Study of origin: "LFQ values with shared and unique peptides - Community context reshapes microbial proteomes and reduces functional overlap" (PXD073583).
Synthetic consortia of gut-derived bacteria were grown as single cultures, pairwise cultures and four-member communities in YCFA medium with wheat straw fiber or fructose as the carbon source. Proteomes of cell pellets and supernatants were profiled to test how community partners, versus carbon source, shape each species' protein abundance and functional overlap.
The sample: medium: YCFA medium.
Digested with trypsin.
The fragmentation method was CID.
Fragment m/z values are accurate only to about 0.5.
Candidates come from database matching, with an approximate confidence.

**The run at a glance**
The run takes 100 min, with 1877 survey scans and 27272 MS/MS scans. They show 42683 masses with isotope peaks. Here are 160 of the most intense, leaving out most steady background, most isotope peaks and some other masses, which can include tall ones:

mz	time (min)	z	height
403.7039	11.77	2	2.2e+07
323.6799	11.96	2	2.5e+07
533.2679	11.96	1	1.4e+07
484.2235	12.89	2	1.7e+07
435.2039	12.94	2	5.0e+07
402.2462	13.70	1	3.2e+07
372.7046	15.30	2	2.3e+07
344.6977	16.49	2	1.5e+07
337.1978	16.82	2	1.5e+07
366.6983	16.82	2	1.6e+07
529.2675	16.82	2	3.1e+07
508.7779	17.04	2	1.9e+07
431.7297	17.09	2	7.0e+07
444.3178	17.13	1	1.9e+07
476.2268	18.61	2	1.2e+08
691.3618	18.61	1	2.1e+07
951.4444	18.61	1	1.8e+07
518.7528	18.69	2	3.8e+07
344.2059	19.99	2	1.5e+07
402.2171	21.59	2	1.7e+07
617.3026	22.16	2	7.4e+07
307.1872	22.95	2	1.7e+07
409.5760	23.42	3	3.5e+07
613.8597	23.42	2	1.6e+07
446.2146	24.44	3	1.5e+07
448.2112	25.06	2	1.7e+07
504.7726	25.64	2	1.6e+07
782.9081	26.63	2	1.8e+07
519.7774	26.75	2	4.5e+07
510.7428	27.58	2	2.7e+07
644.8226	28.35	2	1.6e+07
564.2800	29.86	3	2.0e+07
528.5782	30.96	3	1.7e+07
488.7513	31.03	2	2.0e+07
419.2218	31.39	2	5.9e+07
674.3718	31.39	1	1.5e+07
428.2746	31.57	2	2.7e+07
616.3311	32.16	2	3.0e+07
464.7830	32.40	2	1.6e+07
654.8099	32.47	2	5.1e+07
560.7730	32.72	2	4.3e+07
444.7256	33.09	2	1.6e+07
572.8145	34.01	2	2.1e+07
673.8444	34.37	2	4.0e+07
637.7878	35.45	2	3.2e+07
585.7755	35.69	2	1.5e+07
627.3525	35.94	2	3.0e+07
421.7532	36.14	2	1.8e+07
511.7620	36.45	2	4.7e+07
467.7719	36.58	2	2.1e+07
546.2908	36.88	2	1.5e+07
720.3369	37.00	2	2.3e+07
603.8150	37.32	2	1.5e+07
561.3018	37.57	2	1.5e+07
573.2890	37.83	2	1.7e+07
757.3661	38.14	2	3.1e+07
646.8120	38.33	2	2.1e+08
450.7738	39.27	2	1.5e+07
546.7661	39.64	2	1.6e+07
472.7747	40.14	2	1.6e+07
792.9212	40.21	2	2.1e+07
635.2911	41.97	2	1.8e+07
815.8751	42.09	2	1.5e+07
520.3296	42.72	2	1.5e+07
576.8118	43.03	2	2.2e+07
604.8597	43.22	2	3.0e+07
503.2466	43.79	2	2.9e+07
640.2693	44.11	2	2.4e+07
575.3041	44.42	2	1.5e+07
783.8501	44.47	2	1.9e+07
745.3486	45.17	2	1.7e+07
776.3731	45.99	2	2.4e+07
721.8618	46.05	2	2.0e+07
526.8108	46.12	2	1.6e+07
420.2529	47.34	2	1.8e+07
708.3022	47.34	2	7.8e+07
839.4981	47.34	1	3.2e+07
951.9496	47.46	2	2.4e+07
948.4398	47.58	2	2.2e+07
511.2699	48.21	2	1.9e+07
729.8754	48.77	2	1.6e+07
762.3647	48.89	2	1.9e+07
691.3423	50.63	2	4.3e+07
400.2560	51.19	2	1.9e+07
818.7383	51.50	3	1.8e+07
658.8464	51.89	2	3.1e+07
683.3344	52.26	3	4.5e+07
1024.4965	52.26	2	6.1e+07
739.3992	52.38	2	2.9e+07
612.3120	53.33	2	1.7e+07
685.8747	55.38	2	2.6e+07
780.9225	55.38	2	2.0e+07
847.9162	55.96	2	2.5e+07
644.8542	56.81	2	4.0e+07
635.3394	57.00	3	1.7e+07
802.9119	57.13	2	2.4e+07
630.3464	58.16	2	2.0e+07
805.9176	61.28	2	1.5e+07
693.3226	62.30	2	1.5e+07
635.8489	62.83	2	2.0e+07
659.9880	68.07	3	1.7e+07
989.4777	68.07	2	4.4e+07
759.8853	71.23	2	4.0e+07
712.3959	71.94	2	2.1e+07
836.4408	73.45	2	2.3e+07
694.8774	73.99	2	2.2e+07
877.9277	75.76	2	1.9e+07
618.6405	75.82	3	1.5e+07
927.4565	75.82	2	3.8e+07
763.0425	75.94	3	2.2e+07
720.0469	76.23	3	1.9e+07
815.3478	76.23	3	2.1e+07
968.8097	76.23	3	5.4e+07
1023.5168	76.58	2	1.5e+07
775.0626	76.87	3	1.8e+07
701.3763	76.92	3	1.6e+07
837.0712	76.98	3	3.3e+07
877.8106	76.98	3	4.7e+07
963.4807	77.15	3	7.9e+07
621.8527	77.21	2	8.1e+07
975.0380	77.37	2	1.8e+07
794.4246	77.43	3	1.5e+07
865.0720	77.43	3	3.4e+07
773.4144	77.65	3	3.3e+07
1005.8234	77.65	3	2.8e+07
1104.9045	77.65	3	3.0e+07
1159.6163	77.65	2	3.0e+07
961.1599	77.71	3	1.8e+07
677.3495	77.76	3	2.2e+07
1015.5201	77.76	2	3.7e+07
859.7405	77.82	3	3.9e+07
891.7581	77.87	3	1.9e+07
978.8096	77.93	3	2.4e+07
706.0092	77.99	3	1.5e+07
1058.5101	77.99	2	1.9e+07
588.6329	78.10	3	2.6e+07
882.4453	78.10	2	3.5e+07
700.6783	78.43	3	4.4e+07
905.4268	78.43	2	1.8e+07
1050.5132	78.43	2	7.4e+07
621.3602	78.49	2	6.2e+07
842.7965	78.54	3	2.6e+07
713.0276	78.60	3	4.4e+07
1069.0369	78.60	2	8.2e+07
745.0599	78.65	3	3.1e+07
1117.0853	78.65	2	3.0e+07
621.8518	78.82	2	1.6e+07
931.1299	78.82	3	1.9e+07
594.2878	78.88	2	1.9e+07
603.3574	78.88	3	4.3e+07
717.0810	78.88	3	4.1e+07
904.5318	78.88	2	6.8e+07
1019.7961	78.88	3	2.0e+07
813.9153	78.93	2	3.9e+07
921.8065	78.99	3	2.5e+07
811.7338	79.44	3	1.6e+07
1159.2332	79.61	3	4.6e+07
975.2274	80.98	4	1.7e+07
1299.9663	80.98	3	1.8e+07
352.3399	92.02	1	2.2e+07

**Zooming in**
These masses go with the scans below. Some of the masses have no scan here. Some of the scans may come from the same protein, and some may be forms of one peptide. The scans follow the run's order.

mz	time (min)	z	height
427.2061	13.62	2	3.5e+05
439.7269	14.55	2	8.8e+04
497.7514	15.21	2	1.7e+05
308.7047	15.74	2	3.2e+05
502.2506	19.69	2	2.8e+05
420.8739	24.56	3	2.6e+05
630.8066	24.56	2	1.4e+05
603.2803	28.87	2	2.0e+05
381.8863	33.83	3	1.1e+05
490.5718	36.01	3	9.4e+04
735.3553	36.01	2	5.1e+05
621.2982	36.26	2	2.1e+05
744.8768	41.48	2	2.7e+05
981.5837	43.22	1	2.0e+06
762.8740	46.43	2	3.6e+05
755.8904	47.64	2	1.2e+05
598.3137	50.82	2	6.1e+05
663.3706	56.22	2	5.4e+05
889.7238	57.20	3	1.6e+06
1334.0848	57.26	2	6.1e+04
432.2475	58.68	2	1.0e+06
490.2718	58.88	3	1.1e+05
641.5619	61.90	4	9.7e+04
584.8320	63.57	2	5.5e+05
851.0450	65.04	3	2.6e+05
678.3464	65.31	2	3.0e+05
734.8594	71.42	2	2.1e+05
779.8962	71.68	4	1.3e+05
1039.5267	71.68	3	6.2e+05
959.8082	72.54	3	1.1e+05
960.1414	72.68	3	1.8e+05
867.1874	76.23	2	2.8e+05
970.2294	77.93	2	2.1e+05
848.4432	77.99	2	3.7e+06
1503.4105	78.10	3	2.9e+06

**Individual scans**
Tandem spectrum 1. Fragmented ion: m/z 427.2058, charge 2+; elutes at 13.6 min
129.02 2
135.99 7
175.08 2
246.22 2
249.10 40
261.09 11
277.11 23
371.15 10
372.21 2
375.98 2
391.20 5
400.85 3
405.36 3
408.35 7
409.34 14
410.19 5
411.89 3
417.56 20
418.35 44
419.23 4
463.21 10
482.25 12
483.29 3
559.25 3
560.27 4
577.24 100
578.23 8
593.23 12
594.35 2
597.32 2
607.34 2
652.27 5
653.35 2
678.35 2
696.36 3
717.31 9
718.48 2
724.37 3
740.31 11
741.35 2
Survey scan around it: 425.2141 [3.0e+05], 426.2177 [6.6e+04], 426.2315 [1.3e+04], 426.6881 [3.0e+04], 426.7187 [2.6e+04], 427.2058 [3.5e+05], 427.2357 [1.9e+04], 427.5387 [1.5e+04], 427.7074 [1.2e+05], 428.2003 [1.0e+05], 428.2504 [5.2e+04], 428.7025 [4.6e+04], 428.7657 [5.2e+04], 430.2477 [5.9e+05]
Sequences that fit:
1) LYNSDNK, 98%
Peak labels: imm Y 135.99, a_2 249.10, y_2 261.09, b_2 277.11, y_6²⁺ 371.15, b_3 391.20, prec-H2O²⁺ 418.35, y_4 463.21, y_5-H2O 559.25, y_5-NH3 560.27, y_5 577.24, y_5 13C 578.23, b_5 593.23, b_5 13C 594.35, y_6 740.31, y_6 13C 741.35

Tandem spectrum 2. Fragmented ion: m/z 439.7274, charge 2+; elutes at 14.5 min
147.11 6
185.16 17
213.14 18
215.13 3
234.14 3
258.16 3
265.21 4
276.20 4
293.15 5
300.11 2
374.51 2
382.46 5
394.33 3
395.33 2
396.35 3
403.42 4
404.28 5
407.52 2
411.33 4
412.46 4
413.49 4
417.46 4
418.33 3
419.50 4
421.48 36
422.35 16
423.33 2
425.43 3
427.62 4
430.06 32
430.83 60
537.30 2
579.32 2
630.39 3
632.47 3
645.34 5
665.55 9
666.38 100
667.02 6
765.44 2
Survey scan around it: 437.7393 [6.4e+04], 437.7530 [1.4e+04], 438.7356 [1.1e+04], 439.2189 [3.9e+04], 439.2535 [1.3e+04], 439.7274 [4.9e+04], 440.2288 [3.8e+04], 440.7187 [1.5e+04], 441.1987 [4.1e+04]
Sequences that fit:
1) LVSTEDSK, 70%
Peak labels: y_1 147.11, a_2 185.16, b_2 213.14, y_2 234.14, b_3 300.11, prec-H2O²⁺ 430.83, y_5 579.32, b_6 645.34, y_6 666.38, y_7 765.44

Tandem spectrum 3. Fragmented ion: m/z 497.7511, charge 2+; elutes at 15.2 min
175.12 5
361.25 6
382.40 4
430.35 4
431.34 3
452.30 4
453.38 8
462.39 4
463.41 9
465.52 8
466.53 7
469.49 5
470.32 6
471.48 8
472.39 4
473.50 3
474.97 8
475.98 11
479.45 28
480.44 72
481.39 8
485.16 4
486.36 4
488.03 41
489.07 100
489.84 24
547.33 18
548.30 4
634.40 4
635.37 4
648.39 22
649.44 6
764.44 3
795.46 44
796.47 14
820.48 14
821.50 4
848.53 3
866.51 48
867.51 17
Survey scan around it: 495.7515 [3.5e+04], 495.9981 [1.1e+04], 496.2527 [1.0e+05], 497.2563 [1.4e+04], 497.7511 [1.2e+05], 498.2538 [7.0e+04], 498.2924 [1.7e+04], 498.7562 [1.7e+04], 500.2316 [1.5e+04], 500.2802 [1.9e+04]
Sequences that fit:
1) KAFTGEADR, 99%
Peak labels: y_1 175.12, y_3 361.25, b_4-H2O 430.35, prec-H2O²⁺ 489.07, y_5 547.33, y_5 13C 548.30, b_6 634.40, y_6 648.39, y_6 13C 649.44, y_7 795.46, y_7 13C 796.47, b_8 820.48, b_8 13C 821.50, y_8-H2O 848.53, y_8 866.51, y_8 13C 867.51

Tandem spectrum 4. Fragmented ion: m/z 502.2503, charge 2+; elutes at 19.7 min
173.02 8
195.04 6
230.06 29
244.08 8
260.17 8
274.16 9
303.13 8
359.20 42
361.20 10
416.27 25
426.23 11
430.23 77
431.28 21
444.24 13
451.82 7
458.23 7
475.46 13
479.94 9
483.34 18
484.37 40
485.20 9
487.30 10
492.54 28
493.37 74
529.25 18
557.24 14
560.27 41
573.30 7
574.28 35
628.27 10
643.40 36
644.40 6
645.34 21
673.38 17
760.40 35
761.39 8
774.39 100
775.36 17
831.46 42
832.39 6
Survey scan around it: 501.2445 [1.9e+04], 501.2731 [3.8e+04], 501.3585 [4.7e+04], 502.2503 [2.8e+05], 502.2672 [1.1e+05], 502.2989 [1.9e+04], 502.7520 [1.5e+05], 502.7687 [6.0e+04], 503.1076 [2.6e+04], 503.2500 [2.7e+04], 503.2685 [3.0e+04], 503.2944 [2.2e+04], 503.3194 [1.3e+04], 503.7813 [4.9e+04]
Sequences that fit:
1) TQMNVAPSR, 90%
Peak labels: b_2 230.06, y_2-H2O 244.08, y_3 359.20, b_3 361.20, y_4 430.23, y_4 13C 431.28, y_8²⁺ 451.82, b_4-NH3 458.23, prec-H2O²⁺ 493.37, y_5 529.25, b_5-NH3 557.24, b_5 574.28, b_6-NH3 628.27, y_6 643.40, y_6 13C 644.40, b_6 645.34, y_7 774.39, y_7 13C 775.36

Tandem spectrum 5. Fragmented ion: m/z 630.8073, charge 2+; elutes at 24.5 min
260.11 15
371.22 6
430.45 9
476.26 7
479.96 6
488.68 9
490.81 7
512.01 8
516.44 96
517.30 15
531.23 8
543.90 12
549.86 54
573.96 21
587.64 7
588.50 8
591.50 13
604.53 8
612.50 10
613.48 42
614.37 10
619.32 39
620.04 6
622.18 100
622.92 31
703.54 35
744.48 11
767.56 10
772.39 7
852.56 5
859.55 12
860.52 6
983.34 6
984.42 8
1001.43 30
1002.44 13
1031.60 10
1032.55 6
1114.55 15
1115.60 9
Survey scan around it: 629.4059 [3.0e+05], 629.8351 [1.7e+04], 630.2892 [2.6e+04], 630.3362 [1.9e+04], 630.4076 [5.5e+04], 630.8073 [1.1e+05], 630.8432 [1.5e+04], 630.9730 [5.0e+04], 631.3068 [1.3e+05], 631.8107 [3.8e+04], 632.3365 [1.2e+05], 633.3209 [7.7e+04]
Sequences that fit:
1) NDGDDLNKEIK, 99%
Peak labels: y_2 260.11, y_3-H2O 371.22, y_7²⁺ 430.45, y_9²⁺ 516.44, y_10²⁺ 573.96, prec-H2O²⁺ 622.18, y_6 744.48, y_7 859.55, y_7 13C 860.52, b_9-H2O 983.34, b_9-NH3 984.42, b_9 1001.43, b_9 13C 1002.44, y_9 1031.60, y_9 13C 1032.55, b_10 1114.55, b_10 13C 1115.60

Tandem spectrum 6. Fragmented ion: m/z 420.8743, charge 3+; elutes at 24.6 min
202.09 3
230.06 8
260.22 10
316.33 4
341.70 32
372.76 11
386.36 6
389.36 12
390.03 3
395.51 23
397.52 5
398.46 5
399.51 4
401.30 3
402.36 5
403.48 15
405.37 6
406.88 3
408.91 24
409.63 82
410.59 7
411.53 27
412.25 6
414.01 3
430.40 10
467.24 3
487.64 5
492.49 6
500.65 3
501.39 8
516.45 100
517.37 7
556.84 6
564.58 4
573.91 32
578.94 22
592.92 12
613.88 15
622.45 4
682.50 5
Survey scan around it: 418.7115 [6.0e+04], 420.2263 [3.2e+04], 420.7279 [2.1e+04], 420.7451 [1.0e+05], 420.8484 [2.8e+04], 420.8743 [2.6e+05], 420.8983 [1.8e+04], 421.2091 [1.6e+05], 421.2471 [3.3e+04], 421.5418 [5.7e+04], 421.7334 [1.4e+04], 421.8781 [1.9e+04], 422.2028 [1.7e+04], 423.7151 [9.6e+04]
The same neutral mass as scan 5, in a different charge state and at about the same time. The peaks in common include scan 5's y_2, y_7²⁺, y_9²⁺ and y_10²⁺.
Sequences that fit:
1) NDGDDLNKEIK, 99%
Peak labels: a_2 202.09, b_2 230.06, y_2 260.22, y_6²⁺ or b_7²⁺ 372.76, y_3 389.36, y_7²⁺ 430.40, b_9²⁺ 501.39, y_9²⁺ 516.45, y_10²⁺ 573.91

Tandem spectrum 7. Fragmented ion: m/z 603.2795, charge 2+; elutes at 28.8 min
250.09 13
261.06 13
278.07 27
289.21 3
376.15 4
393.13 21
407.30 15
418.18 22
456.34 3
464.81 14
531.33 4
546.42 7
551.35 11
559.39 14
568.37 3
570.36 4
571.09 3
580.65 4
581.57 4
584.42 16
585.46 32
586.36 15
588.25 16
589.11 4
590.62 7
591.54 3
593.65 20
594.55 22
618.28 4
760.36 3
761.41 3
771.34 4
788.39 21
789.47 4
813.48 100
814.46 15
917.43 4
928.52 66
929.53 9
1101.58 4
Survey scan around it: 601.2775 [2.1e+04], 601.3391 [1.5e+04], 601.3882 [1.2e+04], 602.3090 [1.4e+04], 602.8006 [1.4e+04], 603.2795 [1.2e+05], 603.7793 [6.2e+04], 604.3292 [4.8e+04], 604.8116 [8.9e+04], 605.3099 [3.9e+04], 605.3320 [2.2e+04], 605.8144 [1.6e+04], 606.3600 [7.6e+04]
Sequences that fit:
1) NYDPQGIENR, 99%
Peak labels: a_2 250.09, b_2-NH3 261.06, b_2 278.07, y_2 289.21, b_3-NH3 376.15, b_3 393.13, y_7²⁺ 407.30, y_3 418.18, y_8²⁺ 464.81, y_4 531.33, y_9²⁺ 546.42, y_5-H2O 570.36, y_5 588.25, y_5 13C 589.11, prec-H2O²⁺ 594.55, b_5 618.28, a_7 760.36, b_7-NH3 771.34, b_7 788.39, b_7 13C 789.47, y_7 813.48, y_7 13C 814.46, b_8 917.43, y_8 928.52, y_8 13C 929.53

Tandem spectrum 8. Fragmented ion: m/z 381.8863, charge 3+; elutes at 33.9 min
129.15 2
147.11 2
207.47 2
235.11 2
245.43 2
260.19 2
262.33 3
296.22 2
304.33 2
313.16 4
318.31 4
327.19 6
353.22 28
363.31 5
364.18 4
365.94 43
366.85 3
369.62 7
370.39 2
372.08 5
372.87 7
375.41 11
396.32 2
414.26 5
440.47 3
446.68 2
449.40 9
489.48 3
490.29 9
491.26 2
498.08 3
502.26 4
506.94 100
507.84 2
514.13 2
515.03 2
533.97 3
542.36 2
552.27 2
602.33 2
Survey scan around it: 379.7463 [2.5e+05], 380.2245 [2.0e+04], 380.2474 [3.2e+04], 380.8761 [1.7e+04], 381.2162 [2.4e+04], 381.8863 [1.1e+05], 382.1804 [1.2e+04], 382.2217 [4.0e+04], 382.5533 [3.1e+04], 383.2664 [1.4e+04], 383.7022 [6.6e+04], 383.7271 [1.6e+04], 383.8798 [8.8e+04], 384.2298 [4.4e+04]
Sequences that fit:
1) MDELIKPAVK, 99%
Peak labels: y_1 147.11, b_6²⁺ 365.94, y_8²⁺ 449.40, b_9-H2O²⁺ 490.29, y_9²⁺ 506.94, y_5 542.36, b_5 602.33

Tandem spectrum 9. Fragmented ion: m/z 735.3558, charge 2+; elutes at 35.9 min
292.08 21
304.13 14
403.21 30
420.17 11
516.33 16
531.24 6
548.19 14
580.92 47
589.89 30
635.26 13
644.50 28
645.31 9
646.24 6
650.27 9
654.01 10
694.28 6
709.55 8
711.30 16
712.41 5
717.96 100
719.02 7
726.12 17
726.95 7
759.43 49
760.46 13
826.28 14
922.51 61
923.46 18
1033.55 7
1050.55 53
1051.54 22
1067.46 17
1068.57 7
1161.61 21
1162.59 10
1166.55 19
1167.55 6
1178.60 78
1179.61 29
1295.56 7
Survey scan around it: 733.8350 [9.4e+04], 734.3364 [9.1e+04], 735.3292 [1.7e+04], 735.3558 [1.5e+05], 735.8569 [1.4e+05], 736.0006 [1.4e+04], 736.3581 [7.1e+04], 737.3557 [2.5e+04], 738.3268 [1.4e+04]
Sequences that fit:
1) YQQQYDQIVER, 99%
Peak labels: b_2 292.08, y_2 304.13, y_3 403.21, b_3 420.17, y_4 516.33, b_4-NH3 531.24, b_4 548.19, y_9-H2O²⁺ 580.92, y_9²⁺ 589.89, y_5 644.50, y_5 13C 645.31, y_10²⁺ 654.01, b_5-NH3 694.28, b_5 711.30, b_5 13C 712.41, prec-H2O²⁺ 726.12, y_6 759.43, y_6 13C 760.46, b_6 826.28, y_7 922.51, y_7 13C 923.46, y_8-NH3 1033.55, y_8 1050.55, y_8 13C 1051.54, b_8 1067.46, b_8 13C 1068.57, y_9-NH3 1161.61, y_9-NH3 13C 1162.59, b_9 1166.55, b_9 13C 1167.55, y_9 1178.60, y_9 13C 1179.61, b_10 1295.56

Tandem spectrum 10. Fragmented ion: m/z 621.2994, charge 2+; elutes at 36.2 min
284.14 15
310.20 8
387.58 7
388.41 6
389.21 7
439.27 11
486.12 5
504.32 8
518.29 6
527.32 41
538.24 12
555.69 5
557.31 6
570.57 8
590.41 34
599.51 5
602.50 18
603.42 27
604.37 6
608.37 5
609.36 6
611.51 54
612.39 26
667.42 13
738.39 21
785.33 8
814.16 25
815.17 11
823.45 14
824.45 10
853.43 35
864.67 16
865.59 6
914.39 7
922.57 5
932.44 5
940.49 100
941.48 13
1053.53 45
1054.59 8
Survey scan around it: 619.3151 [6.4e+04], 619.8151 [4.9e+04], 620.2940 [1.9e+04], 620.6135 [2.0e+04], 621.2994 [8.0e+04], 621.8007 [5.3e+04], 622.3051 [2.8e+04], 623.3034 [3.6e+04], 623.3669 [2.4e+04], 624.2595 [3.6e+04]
Sequences that fit:
1) TSISDAEVEYK, 99%
Peak labels: b_3-H2O 284.14, y_2 310.20, b_4 389.21, y_3 439.27, b_5-H2O 486.12, b_5 504.32, y_9-H2O²⁺ 518.29, y_9²⁺ 527.32, y_4 538.24, b_6-H2O 557.31, y_5 667.42, y_6 738.39, b_8-H2O 785.33, y_7 853.43, b_9-H2O 914.39, y_8-H2O 922.57, b_9 932.44, y_8 940.49, y_8 13C 941.48, y_9 1053.53, y_9 13C 1054.59

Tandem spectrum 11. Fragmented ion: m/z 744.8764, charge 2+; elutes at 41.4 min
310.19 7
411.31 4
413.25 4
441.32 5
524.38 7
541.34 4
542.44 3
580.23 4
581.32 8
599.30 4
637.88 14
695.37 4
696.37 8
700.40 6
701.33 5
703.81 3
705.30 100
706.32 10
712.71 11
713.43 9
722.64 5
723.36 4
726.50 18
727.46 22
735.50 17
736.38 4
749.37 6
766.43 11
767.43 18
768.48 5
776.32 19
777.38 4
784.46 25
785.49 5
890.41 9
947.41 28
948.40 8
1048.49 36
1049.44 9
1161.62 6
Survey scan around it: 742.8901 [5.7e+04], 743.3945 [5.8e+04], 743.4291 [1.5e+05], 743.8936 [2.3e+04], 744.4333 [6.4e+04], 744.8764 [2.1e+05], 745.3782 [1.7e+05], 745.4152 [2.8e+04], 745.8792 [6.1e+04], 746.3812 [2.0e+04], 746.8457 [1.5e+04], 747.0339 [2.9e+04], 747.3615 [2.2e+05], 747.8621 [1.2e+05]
Sequences that fit:
1) LTLITGNAPGNDM(ox)R, 98%
Peak labels: b_3-H2O 310.19, a_4 413.25, b_4 441.32, b_5-H2O 524.38, b_6-H2O or y_11²⁺ 581.32, b_6 599.30, y_12²⁺ 637.88, b_7-H2O 695.37, b_7-NH3 696.37, y_6 705.30, y_6 13C 706.32, b_7 713.43, b_8-H2O 766.43, b_8-NH3 767.43, b_8-NH3 13C 768.48, y_7 776.32, y_7 13C 777.38, b_8 784.46, b_8 13C 785.49, y_8 890.41, y_9 947.41, y_9 13C 948.40, y_10 1048.49, y_10 13C 1049.44, y_11 1161.62

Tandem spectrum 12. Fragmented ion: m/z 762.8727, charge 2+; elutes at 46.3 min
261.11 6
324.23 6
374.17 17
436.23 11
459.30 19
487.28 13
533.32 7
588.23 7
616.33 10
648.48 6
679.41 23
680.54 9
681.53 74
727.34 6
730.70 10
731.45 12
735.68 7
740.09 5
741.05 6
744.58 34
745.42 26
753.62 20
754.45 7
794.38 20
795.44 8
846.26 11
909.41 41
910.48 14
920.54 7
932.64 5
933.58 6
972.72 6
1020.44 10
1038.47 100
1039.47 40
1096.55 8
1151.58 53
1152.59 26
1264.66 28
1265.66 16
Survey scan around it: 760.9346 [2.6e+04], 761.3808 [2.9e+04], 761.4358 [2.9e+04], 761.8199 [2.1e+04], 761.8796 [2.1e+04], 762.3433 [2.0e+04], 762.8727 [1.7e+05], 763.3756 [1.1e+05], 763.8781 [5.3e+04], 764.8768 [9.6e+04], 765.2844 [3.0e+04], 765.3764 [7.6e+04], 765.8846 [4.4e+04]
Sequences that fit:
1) YPLIEDDGSVSTTK, 99%
Peak labels: b_2 261.11, b_3 374.17, y_4 436.23, a_4 459.30, b_4 487.28, a_5 588.23, b_5 616.33, y_7 679.41, y_7 13C 680.54, y_13²⁺ 681.53, b_6 731.45, prec-H2O²⁺ 753.62, y_8 794.38, y_8 13C 795.44, b_7 846.26, y_9 909.41, y_9 13C 910.48, y_10-H2O 1020.44, y_10 1038.47, y_10 13C 1039.47, y_11 1151.58, y_11 13C 1152.59, y_12 1264.66, y_12 13C 1265.66

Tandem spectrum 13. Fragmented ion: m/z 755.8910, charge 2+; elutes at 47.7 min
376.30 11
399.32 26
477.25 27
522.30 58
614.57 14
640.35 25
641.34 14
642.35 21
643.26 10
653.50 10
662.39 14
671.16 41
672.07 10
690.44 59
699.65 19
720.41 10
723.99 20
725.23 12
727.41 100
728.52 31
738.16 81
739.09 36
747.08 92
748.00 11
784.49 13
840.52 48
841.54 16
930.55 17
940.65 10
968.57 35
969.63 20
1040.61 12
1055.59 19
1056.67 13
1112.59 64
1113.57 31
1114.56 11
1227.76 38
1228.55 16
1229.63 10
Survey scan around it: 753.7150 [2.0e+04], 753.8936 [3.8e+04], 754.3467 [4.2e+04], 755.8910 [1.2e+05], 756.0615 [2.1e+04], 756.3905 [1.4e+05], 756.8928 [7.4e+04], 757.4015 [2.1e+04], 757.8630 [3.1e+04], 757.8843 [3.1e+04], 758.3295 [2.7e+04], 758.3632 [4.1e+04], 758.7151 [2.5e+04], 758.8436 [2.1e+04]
Sequences that fit:
1) IGIDGSQISYTATGK, 99%
Peak labels: y_4 376.30, b_4 399.32, y_5 477.25, y_12²⁺ 614.57, y_6 640.35, y_13²⁺ 671.16, y_14²⁺ 699.65, y_7 727.41, y_7 13C 728.52, prec-H2O²⁺ 747.08, b_8 784.49, y_8 840.52, y_8 13C 841.54, y_9 968.57, y_9 13C 969.63, y_10 1055.59, y_10 13C 1056.67, y_11 1112.59, y_11 13C 1113.57, y_12 1227.76

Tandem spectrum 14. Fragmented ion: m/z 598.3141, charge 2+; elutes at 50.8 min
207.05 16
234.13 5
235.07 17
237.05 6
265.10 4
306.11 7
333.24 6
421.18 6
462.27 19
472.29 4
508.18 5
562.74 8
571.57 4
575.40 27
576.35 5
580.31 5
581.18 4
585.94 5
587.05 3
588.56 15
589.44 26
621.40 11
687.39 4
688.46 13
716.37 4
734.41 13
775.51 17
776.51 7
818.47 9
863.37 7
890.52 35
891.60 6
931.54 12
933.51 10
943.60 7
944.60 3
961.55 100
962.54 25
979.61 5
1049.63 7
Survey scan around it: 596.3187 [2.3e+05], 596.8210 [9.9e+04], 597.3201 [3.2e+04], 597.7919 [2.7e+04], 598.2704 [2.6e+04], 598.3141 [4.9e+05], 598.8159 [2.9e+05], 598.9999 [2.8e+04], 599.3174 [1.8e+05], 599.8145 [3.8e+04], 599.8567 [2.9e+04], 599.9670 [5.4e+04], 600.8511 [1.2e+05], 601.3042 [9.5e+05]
Sequences that fit:
1) AYADSLLEVSK, 99%
Peak labels: a_2 207.05, y_2 234.13, b_2 235.07, b_3 306.11, y_3 333.24, b_4 421.18, y_4 462.27, y_9-H2O²⁺ 472.29, b_5 508.18, y_10²⁺ 562.74, y_5 575.40, y_5 13C 576.35, prec-H2O²⁺ 589.44, b_6 621.40, y_6 688.46, b_7-H2O 716.37, b_7 734.41, y_7 775.51, y_7 13C 776.51, b_8 863.37, y_8 890.52, y_8 13C 891.60, y_9-H2O 943.60, y_9 961.55, b_9 962.54, b_10 1049.63

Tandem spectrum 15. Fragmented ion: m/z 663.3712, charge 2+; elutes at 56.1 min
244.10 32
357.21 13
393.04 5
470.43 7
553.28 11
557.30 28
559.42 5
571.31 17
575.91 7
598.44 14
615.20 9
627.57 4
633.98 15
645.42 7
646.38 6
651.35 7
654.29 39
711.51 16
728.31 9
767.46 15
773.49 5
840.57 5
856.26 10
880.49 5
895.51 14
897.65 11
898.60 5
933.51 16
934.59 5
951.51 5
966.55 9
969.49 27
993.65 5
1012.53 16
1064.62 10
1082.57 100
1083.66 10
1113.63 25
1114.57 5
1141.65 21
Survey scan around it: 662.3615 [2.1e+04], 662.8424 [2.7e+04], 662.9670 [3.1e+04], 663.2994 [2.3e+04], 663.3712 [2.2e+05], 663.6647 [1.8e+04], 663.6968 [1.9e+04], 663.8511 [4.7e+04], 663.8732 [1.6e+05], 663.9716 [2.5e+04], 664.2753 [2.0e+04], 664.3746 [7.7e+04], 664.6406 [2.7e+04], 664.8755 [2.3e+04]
Sequences that fit:
1) AIEDGEIQLIPK, 99%
Peak labels: y_2 244.10, y_3 357.21, y_4 470.43, y_10²⁺ 571.31, y_5 598.44, b_6 615.20, prec-H2O²⁺ 654.29, y_6 711.51, b_7 728.31, y_7 840.57, b_8 856.26, y_8-NH3 880.49, y_8 897.65, y_8 13C 898.60, b_9-H2O 951.51, b_9 969.49, y_9 1012.53, b_10-H2O 1064.62, b_10 1082.57, b_10 13C 1083.66, y_10 1141.65

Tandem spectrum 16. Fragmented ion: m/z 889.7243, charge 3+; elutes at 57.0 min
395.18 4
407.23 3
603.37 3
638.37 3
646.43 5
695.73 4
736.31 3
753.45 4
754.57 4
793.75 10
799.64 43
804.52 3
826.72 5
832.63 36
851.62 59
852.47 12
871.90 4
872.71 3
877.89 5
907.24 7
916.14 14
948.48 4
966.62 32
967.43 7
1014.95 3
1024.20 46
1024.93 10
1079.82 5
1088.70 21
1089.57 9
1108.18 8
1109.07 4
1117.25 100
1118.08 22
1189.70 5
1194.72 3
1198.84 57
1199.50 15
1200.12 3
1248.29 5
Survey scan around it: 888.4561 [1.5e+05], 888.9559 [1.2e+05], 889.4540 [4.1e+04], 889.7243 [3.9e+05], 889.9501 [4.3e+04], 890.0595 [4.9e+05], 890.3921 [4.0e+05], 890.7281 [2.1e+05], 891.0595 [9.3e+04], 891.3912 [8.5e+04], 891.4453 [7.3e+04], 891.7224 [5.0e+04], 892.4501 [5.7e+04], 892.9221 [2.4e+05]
Sequences that fit:
1) ATVYGEDTEPVDVTGGWHDAGDYGR, 99%
Peak labels: y_3 395.18, a_4 407.23, b_6-H2O 603.37, y_6 638.37, y_12²⁺ 646.43, y_13²⁺ 695.73, y_22³⁺ 799.64, y_23³⁺ 832.63, y_16²⁺ 851.62, y_17²⁺ 916.14, b_9-H2O 948.48, y_18²⁺ 966.62, y_19²⁺ 1024.20, y_20²⁺ 1088.70, y_21-H2O²⁺ 1108.18, y_21²⁺ 1117.25, y_22²⁺ 1198.84, y_23²⁺ 1248.29

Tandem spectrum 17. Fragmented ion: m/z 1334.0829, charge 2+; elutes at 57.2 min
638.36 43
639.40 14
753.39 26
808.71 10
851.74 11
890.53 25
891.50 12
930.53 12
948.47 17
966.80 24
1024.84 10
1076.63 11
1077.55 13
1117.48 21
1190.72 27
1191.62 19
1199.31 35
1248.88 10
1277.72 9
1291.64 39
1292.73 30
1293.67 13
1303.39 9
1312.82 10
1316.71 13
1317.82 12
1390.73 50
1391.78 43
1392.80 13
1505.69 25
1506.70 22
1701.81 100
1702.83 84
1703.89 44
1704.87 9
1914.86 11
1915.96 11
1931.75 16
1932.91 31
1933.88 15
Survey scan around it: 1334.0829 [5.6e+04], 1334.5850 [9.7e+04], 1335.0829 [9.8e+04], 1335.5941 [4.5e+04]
Same neutral mass as scan 16, at another charge and at about the same time. Shared peaks include scan 16's y_6, y_16²⁺ and y_18²⁺.
Sequences that fit:
1) ATVYGEDTEPVDVTGGWHDAGDYGR, 90%
Peak labels: y_6 638.36, y_6 13C 639.40, y_7 753.39, y_16²⁺ 851.74, y_8 890.53, y_8 13C 891.50, b_9-H2O 948.47, y_18²⁺ 966.80, y_9 1076.63, y_11 1190.72, y_11 13C 1191.62, b_12 1277.72, y_12 1291.64, y_12 13C 1292.73, y_13 1390.73, y_13 13C 1391.78, y_14 1505.69, y_14 13C 1506.70, y_16 1701.81, y_16 13C 1702.83, b_18 or y_18-NH3 1914.86

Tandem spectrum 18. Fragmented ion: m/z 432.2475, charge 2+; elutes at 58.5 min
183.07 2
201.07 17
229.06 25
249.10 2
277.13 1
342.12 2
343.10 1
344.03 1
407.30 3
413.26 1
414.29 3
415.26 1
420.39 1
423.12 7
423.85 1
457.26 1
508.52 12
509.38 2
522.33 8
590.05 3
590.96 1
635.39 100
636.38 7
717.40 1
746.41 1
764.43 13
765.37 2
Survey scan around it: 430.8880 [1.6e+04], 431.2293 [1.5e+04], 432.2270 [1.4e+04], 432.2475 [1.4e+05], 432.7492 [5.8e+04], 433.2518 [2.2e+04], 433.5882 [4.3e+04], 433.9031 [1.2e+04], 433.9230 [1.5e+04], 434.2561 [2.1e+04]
Sequences that fit:
1) VELDFLK, 90%
Peak labels: a_2 201.07, b_2 229.06, b_3 342.12, y_3 407.30, prec-H2O²⁺ 423.12, b_4 457.26, y_4 522.33, y_5 635.39, y_5 13C 636.38, b_6 717.40, y_6 764.43, y_6 13C 765.37

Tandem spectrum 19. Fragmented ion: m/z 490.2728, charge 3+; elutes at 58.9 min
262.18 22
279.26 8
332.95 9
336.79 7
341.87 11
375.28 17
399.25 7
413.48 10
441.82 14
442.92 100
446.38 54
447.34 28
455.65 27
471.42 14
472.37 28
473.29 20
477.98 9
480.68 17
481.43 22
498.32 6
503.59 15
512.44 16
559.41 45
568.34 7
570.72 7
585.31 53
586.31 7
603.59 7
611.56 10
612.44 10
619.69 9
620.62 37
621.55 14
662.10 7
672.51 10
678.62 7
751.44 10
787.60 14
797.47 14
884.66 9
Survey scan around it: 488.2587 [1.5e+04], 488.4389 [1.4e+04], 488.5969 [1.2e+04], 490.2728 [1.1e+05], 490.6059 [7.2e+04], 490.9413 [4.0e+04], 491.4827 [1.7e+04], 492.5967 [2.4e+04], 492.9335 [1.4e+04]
Sequences that fit:
1) GDKGNLPDILAEVK, 99%
Peak labels: b_7-H2O²⁺ 332.95, y_6²⁺ 336.79, b_7²⁺ 341.87, y_3 375.28, b_8²⁺ 399.25, y_8²⁺ 442.92, y_4 446.38, y_13³⁺ 471.42, b_5 472.37, b_10-H2O²⁺ 503.59, b_10²⁺ 512.44, y_5 559.41, b_6-NH3 568.34, b_6 or y_11²⁺ 585.31, b_12-H2O²⁺ 603.59, b_12²⁺ 612.44, b_13²⁺ 662.10, y_6 672.51, y_7 787.60, b_8 797.47, y_8 884.66

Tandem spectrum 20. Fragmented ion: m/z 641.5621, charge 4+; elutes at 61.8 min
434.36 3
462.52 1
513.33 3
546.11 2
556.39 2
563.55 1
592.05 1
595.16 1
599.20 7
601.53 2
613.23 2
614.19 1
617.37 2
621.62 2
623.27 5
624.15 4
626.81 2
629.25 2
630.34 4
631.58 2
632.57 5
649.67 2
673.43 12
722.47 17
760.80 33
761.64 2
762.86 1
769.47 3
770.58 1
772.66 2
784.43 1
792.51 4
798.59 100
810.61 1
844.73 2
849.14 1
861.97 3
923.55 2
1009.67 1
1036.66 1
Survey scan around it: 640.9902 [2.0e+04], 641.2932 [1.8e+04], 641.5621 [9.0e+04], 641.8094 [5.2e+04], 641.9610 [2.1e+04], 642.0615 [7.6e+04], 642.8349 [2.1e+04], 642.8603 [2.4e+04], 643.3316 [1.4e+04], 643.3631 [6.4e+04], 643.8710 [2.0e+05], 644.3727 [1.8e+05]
Sequences that fit:
1) AVLDFAGSDFSVKDEN(deam)GKDVYTGK, 75%
Peak labels: y_8²⁺ 434.36, b_6 617.37, y_19³⁺ 673.43, y_20³⁺ 722.47, y_21³⁺ 760.80, y_22³⁺ 798.59, y_15²⁺ 844.73

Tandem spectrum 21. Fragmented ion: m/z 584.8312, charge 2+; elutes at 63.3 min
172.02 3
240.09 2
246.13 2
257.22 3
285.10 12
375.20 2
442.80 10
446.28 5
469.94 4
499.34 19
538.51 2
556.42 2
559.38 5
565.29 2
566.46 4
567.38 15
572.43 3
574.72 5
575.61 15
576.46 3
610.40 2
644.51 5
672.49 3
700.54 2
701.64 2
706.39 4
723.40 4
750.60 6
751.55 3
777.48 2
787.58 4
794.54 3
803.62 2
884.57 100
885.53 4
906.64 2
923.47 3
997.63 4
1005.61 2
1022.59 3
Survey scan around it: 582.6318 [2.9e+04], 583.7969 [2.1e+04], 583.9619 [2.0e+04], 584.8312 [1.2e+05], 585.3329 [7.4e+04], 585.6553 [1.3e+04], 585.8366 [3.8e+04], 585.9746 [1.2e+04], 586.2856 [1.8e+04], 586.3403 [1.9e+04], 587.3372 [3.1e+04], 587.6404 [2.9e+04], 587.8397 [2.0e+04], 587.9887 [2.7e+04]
Compared with scan 19, this peptide measures about 300.15 Da lighter. Shared peaks include that scan's y_3, y_4, y_5, y_6, y_7, y_8 and y_8²⁺. Moved by the same mass: that scan's b_5 to 172.02 (b_2 here).
Sequences that fit:
1) GNLPDILAEVK, 99%
Peak labels: b_2 172.02, y_2 246.13, a_3 257.22, b_3 285.10, y_3 375.20, y_8²⁺ 442.80, y_4 446.28, y_9²⁺ 499.34, y_10²⁺ 556.42, y_5 559.38, prec-H2O²⁺ 575.61, b_6 610.40, y_6 672.49, b_7-NH3 706.39, b_7 723.40, b_8-NH3 777.48, y_7 787.58, b_8 794.54, y_8 884.57, y_8 13C 885.53, b_9 923.47, y_9 997.63, b_10-NH3 1005.61, b_10 1022.59

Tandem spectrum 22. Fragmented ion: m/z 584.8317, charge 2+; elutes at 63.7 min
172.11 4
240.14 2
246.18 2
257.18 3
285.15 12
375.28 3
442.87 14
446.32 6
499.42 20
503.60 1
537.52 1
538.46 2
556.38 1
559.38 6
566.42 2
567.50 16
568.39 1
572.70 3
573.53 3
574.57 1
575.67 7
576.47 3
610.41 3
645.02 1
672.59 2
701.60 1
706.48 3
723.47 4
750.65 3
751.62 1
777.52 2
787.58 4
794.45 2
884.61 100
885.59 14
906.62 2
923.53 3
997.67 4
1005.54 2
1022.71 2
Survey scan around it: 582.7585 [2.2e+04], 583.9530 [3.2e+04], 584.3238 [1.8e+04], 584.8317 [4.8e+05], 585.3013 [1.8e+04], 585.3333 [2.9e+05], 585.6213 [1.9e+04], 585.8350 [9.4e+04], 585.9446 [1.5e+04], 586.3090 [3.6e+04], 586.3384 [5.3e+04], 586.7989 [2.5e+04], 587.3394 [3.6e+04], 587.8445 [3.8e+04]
The same precursor as scan 21 and at about the same time. Recurring here: that scan's y_4, y_5, y_6, y_7, y_8, y_8²⁺, y_9 and y_9²⁺.
Sequences that fit:
1) GNLPDILAEVK, 99%
Peak labels: b_2 172.11, y_2 246.18, a_3 257.18, b_3 285.15, y_3 375.28, y_8²⁺ 442.87, y_4 446.32, y_9²⁺ 499.42, y_5 559.38, b_6 610.41, y_6 672.59, b_7-NH3 706.48, b_7 723.47, b_8-NH3 777.52, y_7 787.58, y_8 884.61, y_8 13C 885.59, b_9-NH3 906.62, b_9 923.53, y_9 997.67, b_10-NH3 1005.54, b_10 1022.71

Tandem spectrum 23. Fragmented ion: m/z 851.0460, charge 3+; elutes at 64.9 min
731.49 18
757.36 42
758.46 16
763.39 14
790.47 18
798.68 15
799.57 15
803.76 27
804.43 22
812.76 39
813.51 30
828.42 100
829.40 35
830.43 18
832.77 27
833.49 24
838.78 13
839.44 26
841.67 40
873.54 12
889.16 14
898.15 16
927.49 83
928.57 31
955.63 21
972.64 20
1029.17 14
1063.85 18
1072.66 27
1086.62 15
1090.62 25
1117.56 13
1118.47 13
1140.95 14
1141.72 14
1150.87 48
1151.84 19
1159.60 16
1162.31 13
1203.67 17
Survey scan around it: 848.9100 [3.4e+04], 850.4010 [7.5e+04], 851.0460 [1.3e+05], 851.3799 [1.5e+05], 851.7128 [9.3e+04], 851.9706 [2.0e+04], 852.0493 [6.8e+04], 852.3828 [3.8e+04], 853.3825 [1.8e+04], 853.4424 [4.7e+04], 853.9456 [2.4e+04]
Sequences that fit:
1) VSHFGTDEVSGEDTYVADFSNFK, 90%
Peak labels: b_14²⁺ 731.49, y_6 757.36, y_6 13C 758.46, y_14²⁺ 790.47, b_15²⁺ 812.76, y_7 828.42, y_7 13C 829.40, b_17²⁺ 898.15, y_8 927.49, y_8 13C 928.57, b_18²⁺ 955.63, b_19²⁺ 1029.17, b_20²⁺ 1072.66, y_9 1090.62

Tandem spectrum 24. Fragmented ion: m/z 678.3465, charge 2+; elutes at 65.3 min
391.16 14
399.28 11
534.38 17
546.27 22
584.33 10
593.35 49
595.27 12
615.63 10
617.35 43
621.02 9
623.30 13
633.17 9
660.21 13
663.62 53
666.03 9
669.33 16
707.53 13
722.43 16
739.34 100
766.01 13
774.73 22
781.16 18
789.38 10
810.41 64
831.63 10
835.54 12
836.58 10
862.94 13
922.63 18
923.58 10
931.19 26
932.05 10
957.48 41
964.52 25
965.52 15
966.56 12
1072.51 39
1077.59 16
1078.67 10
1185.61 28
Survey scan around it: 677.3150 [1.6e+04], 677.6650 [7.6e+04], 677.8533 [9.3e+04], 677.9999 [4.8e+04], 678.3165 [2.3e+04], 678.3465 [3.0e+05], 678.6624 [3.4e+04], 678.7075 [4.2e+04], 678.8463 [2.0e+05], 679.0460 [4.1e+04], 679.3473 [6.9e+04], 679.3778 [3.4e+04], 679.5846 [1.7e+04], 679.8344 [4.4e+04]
Sequences that fit:
1) AVLDFAGSDFSVK, 99%
Peak labels: b_4 399.28, b_5 546.27, y_11²⁺ 593.35, y_5 595.27, b_6 617.35, prec-H2O²⁺ 669.33, y_7 739.34, y_8 810.41, y_9 957.48, y_10 1072.51, y_11 1185.61

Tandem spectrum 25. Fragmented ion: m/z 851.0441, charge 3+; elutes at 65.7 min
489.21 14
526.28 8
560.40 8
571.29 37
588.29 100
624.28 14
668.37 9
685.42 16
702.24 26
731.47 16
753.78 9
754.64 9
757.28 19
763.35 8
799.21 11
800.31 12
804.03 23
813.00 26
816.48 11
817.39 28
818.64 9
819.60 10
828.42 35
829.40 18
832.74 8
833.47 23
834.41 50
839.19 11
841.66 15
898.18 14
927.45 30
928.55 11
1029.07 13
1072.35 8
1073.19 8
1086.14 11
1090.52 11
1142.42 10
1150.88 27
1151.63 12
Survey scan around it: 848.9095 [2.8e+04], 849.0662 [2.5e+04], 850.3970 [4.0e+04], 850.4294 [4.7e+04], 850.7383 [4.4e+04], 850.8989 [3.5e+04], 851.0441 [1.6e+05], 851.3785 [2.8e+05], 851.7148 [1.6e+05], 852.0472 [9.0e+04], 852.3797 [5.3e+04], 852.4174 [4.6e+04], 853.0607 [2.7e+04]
The same precursor as scan 23. The peaks in common include scan 23's b_14²⁺, b_15²⁺, b_17²⁺, b_19²⁺, y_6, y_7, y_8 and y_9.
Sequences that fit:
1) VSHFGTDEVSGEDTYVADFSNFK, 90%
Peak labels: y_5-H2O 624.28, b_14²⁺ 731.47, y_6 757.28, b_15-H2O²⁺ 804.03, b_15²⁺ 813.00, y_7 828.42, y_7 13C 829.40, b_17²⁺ 898.18, y_8 927.45, y_8 13C 928.55, b_19²⁺ 1029.07, y_9 1090.52

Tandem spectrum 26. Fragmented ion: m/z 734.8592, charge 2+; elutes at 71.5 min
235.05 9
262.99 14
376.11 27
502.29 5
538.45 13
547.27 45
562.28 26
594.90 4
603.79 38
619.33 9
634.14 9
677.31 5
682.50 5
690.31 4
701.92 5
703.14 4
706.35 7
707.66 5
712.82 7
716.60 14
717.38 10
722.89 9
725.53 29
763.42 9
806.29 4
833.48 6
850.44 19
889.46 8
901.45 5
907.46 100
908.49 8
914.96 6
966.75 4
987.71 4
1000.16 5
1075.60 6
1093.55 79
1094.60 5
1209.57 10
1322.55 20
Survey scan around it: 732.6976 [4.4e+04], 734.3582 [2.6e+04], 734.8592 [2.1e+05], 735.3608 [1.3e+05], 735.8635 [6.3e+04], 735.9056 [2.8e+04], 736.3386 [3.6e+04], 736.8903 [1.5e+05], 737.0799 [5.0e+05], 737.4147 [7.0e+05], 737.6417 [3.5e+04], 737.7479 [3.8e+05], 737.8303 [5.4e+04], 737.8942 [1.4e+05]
Sequences that fit:
1) DFIWGSNM(ox)ELLK, 99%
Peak labels: a_2 235.05, b_2 262.99, b_3 376.11, y_4 502.29, y_9-H2O²⁺ 538.45, y_9²⁺ 547.27, b_4 562.28, y_10-H2O²⁺ 594.90, y_10²⁺ 603.79, b_5 619.33, y_11²⁺ 677.31, b_6 706.35, y_6 763.42, y_7-NH3 833.48, y_7 850.44, y_8-H2O 889.46, y_8 907.46, y_8 13C 908.49, y_9-H2O 1075.60, y_9 1093.55, y_9 13C 1094.60, b_10 1209.57, b_11 1322.55

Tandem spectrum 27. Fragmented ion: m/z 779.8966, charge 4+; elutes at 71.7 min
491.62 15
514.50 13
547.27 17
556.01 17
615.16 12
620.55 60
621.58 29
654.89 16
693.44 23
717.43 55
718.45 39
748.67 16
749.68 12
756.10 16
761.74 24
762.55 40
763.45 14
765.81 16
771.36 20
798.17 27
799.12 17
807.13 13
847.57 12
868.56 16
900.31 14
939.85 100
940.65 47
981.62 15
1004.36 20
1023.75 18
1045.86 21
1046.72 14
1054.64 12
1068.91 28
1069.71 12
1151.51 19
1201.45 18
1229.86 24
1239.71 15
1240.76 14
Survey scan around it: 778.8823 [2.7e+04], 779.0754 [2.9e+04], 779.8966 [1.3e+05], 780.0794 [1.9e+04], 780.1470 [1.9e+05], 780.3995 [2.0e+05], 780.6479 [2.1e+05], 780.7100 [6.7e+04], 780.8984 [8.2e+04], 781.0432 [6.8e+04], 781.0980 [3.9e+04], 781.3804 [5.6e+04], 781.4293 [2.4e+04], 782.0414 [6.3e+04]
Sequences that fit:
1) LRPTAVDDIEEPWPGLVSGGPNVGLQDER, 90%
Peak labels: b_9²⁺ 491.62, y_9²⁺ 514.50, y_4 547.27, b_10²⁺ 556.01, b_11²⁺ 620.55, y_6 717.43, y_16²⁺ 798.17, b_8 868.56, y_18²⁺ 939.85, b_9 981.62, y_19²⁺ 1004.36, b_20²⁺ 1045.86, y_20²⁺ 1068.91, b_22²⁺ 1151.51, b_11 1239.71, b_11 13C 1240.76

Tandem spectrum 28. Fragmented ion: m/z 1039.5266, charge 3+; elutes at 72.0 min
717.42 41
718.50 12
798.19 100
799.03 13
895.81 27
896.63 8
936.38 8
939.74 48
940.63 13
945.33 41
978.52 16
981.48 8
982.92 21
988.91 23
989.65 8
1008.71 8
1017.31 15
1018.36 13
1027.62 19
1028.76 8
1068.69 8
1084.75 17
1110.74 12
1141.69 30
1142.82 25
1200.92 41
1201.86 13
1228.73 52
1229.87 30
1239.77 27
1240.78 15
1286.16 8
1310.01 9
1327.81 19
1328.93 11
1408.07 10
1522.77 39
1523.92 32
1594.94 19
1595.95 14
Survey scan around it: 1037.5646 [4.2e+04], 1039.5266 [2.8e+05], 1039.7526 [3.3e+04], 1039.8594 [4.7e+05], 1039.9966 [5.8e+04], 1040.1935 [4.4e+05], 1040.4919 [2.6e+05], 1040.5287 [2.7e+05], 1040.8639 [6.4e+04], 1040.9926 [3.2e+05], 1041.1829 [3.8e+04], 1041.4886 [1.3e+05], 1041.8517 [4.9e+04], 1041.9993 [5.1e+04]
Same neutral mass as scan 27, in a different charge state and at about the same time. The peaks in common include scan 27's b_9, b_11, y_6, y_16²⁺, y_18²⁺ and y_20²⁺.
Sequences that fit:
1) LRPTAVDDIEEPWPGLVSGGPNVGLQDER, 90%
Peak labels: y_6 717.42, y_6 13C 718.50, y_16²⁺ 798.19, b_16²⁺ 895.81, b_17-H2O²⁺ 936.38, y_18²⁺ 939.74, b_17²⁺ 945.33, b_9 981.48, b_18²⁺ 988.91, b_19²⁺ 1017.31, y_9 1027.62, y_9 13C 1028.76, y_20²⁺ 1068.69, y_10 1084.75, b_10 1110.74, y_11 1141.69, y_11 13C 1142.82, b_23²⁺ 1200.92, y_12 1228.73, y_12 13C 1229.87, b_11 1239.77, b_11 13C 1240.78, b_25²⁺ 1286.16, y_13 1327.81, y_13 13C 1328.93, b_13 1522.77, b_13 13C 1523.92, y_16 1594.94, y_16 13C 1595.95

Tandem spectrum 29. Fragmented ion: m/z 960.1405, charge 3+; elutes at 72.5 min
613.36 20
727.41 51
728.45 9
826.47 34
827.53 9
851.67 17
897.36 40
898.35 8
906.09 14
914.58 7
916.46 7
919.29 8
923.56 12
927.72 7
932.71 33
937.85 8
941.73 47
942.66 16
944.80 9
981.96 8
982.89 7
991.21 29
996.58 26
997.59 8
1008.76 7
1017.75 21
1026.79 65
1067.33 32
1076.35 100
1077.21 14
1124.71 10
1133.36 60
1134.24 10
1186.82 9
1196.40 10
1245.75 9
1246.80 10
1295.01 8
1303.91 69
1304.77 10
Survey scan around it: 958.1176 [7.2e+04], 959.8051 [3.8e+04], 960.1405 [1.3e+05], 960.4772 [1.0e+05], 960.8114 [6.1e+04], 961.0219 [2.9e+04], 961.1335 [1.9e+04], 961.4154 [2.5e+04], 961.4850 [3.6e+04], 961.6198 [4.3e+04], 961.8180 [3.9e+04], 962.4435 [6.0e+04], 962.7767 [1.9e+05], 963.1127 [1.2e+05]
Sequences that fit:
1) FLEFATTRPETMLGDTAVAVNPEDPR as its M+1 isotope, 90%
Peak labels: y_5 613.36, y_6 727.41, y_6 13C 728.45, y_7 826.47, y_7 13C 827.53, y_8 897.36, y_8 13C 898.35, b_16²⁺ 906.09, b_17-H2O²⁺ 932.71, b_17²⁺ 941.73, b_18-H2O²⁺ 981.96, b_18²⁺ 991.21, y_9 996.58, y_9 13C 997.59, b_19-H2O²⁺ 1017.75, b_19²⁺ 1026.79, b_20-H2O²⁺ 1067.33, b_20²⁺ 1076.35, b_21²⁺ 1133.36, b_24²⁺ 1303.91

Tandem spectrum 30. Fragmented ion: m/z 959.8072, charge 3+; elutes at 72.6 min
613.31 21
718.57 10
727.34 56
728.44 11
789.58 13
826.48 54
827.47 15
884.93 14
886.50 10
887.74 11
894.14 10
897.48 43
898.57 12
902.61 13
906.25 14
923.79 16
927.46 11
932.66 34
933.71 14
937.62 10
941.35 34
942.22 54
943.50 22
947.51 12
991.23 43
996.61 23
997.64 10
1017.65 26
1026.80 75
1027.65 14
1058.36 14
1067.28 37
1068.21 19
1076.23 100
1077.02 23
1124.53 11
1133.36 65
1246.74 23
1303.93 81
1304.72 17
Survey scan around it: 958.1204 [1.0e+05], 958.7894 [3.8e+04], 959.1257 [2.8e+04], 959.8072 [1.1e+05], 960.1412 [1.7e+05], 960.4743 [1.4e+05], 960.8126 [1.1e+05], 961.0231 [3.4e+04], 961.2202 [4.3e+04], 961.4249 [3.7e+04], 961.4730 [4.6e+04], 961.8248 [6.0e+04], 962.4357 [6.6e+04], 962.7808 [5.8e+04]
Sequences that fit:
1) FLEFATTRPETMLGDTAVAVNPEDPR, 90%
Peak labels: y_5 613.31, y_14-H2O²⁺ 718.57, y_6 727.34, y_6 13C 728.44, y_7 826.48, y_7 13C 827.47, y_8 897.48, y_8 13C 898.57, b_16²⁺ 906.25, b_17-H2O²⁺ 932.66, b_17²⁺ 941.35, y_18-H2O²⁺ 947.51, b_18²⁺ 991.23, y_9 996.61, y_9 13C 997.64, b_19-H2O²⁺ 1017.65, b_19²⁺ 1026.80, b_20-H2O²⁺ 1067.28, b_20²⁺ 1076.23, b_21²⁺ 1133.36, b_24²⁺ 1303.93

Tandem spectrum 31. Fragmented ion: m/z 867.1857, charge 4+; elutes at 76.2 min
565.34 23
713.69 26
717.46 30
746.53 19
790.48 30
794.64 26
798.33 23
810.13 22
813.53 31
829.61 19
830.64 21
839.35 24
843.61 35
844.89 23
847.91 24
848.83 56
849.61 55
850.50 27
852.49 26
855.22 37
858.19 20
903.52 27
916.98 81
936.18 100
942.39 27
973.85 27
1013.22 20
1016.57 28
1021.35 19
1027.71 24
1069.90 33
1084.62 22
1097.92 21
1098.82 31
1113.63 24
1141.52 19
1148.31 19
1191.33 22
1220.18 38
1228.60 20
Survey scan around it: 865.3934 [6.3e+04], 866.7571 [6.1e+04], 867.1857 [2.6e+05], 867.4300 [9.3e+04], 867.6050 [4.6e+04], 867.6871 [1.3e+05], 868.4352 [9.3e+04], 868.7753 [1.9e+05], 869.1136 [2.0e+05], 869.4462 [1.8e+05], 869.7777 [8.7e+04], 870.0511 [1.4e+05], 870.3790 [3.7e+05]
Sequences that fit:
1) NPHLRPTAVDDIEEPWPGLVSGGPNVGLQDER as its M+1 isotope, 75%
2) N(deam)PHLRPTAVDDIEEPWPGLVSGGPNVGLQDER, 15%
Deamidation and a 13C precursor both add about 1 Da.
Peak labels, assuming the first: b_19³⁺ 713.69, y_6 717.46, b_20³⁺ 746.53, b_14²⁺ or b_22³⁺ 794.64, b_23³⁺ 813.53, b_26³⁺ 916.98, b_16²⁺ 936.18, b_18²⁺ 1013.22, y_9 1027.71, b_19²⁺ 1069.90, y_10 1084.62, y_11 1141.52, b_22²⁺ 1191.33, y_12 1228.60

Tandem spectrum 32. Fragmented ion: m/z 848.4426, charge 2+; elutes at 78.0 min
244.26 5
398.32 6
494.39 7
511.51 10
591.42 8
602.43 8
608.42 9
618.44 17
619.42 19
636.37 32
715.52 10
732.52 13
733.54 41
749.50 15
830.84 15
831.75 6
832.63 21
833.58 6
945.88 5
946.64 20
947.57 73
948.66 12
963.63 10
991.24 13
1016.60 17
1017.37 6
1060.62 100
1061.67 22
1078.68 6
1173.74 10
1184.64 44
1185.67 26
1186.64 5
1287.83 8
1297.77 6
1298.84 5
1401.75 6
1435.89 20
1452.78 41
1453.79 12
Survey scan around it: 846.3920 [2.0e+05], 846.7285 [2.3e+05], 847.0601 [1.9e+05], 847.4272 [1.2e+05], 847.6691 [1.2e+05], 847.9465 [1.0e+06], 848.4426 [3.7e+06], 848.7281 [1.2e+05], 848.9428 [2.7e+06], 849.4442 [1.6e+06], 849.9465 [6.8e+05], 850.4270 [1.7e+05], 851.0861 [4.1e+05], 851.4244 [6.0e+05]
Sequences that fit:
1) FFNNLLDVDFNIPK, 99%
Peak labels: y_2 244.26, a_5 608.42, y_5 618.44, b_5-NH3 619.42, b_5 636.37, y_6-H2O 715.52, b_6-NH3 732.52, y_6 733.54, b_6 749.50, y_7 832.63, y_7 13C 833.58, b_8-NH3 946.64, y_8 947.57, y_8 13C 948.66, b_8 963.63, y_9 1060.62, y_9 13C 1061.67, b_9 1078.68, y_10 1173.74, y_11 1287.83, y_12 1401.75, b_12-NH3 1435.89, b_12 1452.78, b_12 13C 1453.79

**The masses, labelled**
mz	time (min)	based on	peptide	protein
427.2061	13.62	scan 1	LYNSDNK	valS
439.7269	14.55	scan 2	LVSTEDSK (uncertain)	ackA, if the peptide is right
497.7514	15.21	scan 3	KAFTGEADR	Endoglucanase (A0A1M5UXA3)
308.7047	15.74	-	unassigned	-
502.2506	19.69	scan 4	TQMNVAPSR	valS
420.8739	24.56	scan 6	NDGDDLNKEIK	Endoglucanase (A0A1M5UXA3)
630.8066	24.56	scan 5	NDGDDLNKEIK	Endoglucanase (A0A1M5UXA3)
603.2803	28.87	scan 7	NYDPQGIENR	valS
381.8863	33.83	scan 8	MDELIKPAVK	valS
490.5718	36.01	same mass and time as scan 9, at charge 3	YQQQYDQIVER	valS
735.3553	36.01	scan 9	YQQQYDQIVER	valS
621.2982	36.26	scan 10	TSISDAEVEYK	valS
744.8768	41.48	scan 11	LTLITGNAPGNDM(ox)R	valS
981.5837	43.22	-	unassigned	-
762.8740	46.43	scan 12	YPLIEDDGSVSTTK	valS
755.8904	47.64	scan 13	IGIDGSQISYTATGK	ackA
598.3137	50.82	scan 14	AYADSLLEVSK	Endoglucanase (A0A1M5UXA3)
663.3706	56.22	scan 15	AIEDGEIQLIPK	valS
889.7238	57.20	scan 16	ATVYGEDTEPVDVTGGWHDAGDYGR	Endoglucanase (A0A1M5UXA3)
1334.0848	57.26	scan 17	ATVYGEDTEPVDVTGGWHDAGDYGR	Endoglucanase (A0A1M5UXA3)
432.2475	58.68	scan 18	VELDFLK	Endoglucanase (A0A1M5UXA3)
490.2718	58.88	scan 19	GDKGNLPDILAEVK	Endoglucanase (A0A1M5UXA3)
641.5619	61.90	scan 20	AVLDFAGSDFSVKDEN(deam)GKDVYTGK (uncertain)	Endoglucanase (A0A1M5UXA3), if the peptide is right
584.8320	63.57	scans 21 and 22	GNLPDILAEVK	Endoglucanase (A0A1M5UXA3)
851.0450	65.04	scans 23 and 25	VSHFGTDEVSGEDTYVADFSNFK	Endoglucanase (A0A1M5UXA3)
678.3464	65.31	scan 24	AVLDFAGSDFSVK	Endoglucanase (A0A1M5UXA3)
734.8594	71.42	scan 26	DFIWGSNM(ox)ELLK	Endoglucanase (A0A1M5UXA3)
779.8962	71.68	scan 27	LRPTAVDDIEEPWPGLVSGGPNVGLQDER	Endoglucanase (A0A1M5UXA3)
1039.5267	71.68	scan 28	LRPTAVDDIEEPWPGLVSGGPNVGLQDER	Endoglucanase (A0A1M5UXA3)
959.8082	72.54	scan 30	FLEFATTRPETMLGDTAVAVNPEDPR	valS
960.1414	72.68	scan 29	FLEFATTRPETMLGDTAVAVNPEDPR as its M+1 isotope	valS
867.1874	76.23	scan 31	NPHLRPTAVDDIEEPWPGLVSGGPNVGLQDER as its M+1 isotope (uncertain)	Endoglucanase (A0A1M5UXA3)
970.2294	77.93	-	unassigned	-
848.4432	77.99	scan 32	FFNNLLDVDFNIPK	Endoglucanase (A0A1M5UXA3)
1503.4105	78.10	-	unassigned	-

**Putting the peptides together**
- Scans 1, 4, 7, 8, 9, 10, 11, 12, 15, 29 and 30: 10 peptides of Valine--tRNA ligase (valS, A0A1M5ZU27, Butyrivibrio fibrisolvens). These scans cover residues 8-17, 184-194, 205-244, 371-392, 556-569, 666-672, 751-759 and 874-884 of its 890 residues.
- Scans 3, 5, 6, 14, 16, 17, 18, 19, 21, 22, 23, 24, 25, 26, 27, 28, 31 and 32: 13 peptides of Endoglucanase (SAMN02745229_00776, A0A1M5UXA3, Butyrivibrio fibrisolvens). These scans cover residues 19-31, 43-65, 127-151, 169-182, 185-205, 266-276, 375-394, 412-423 and 473-504 of its 547 residues. Scan 20 may belong here too.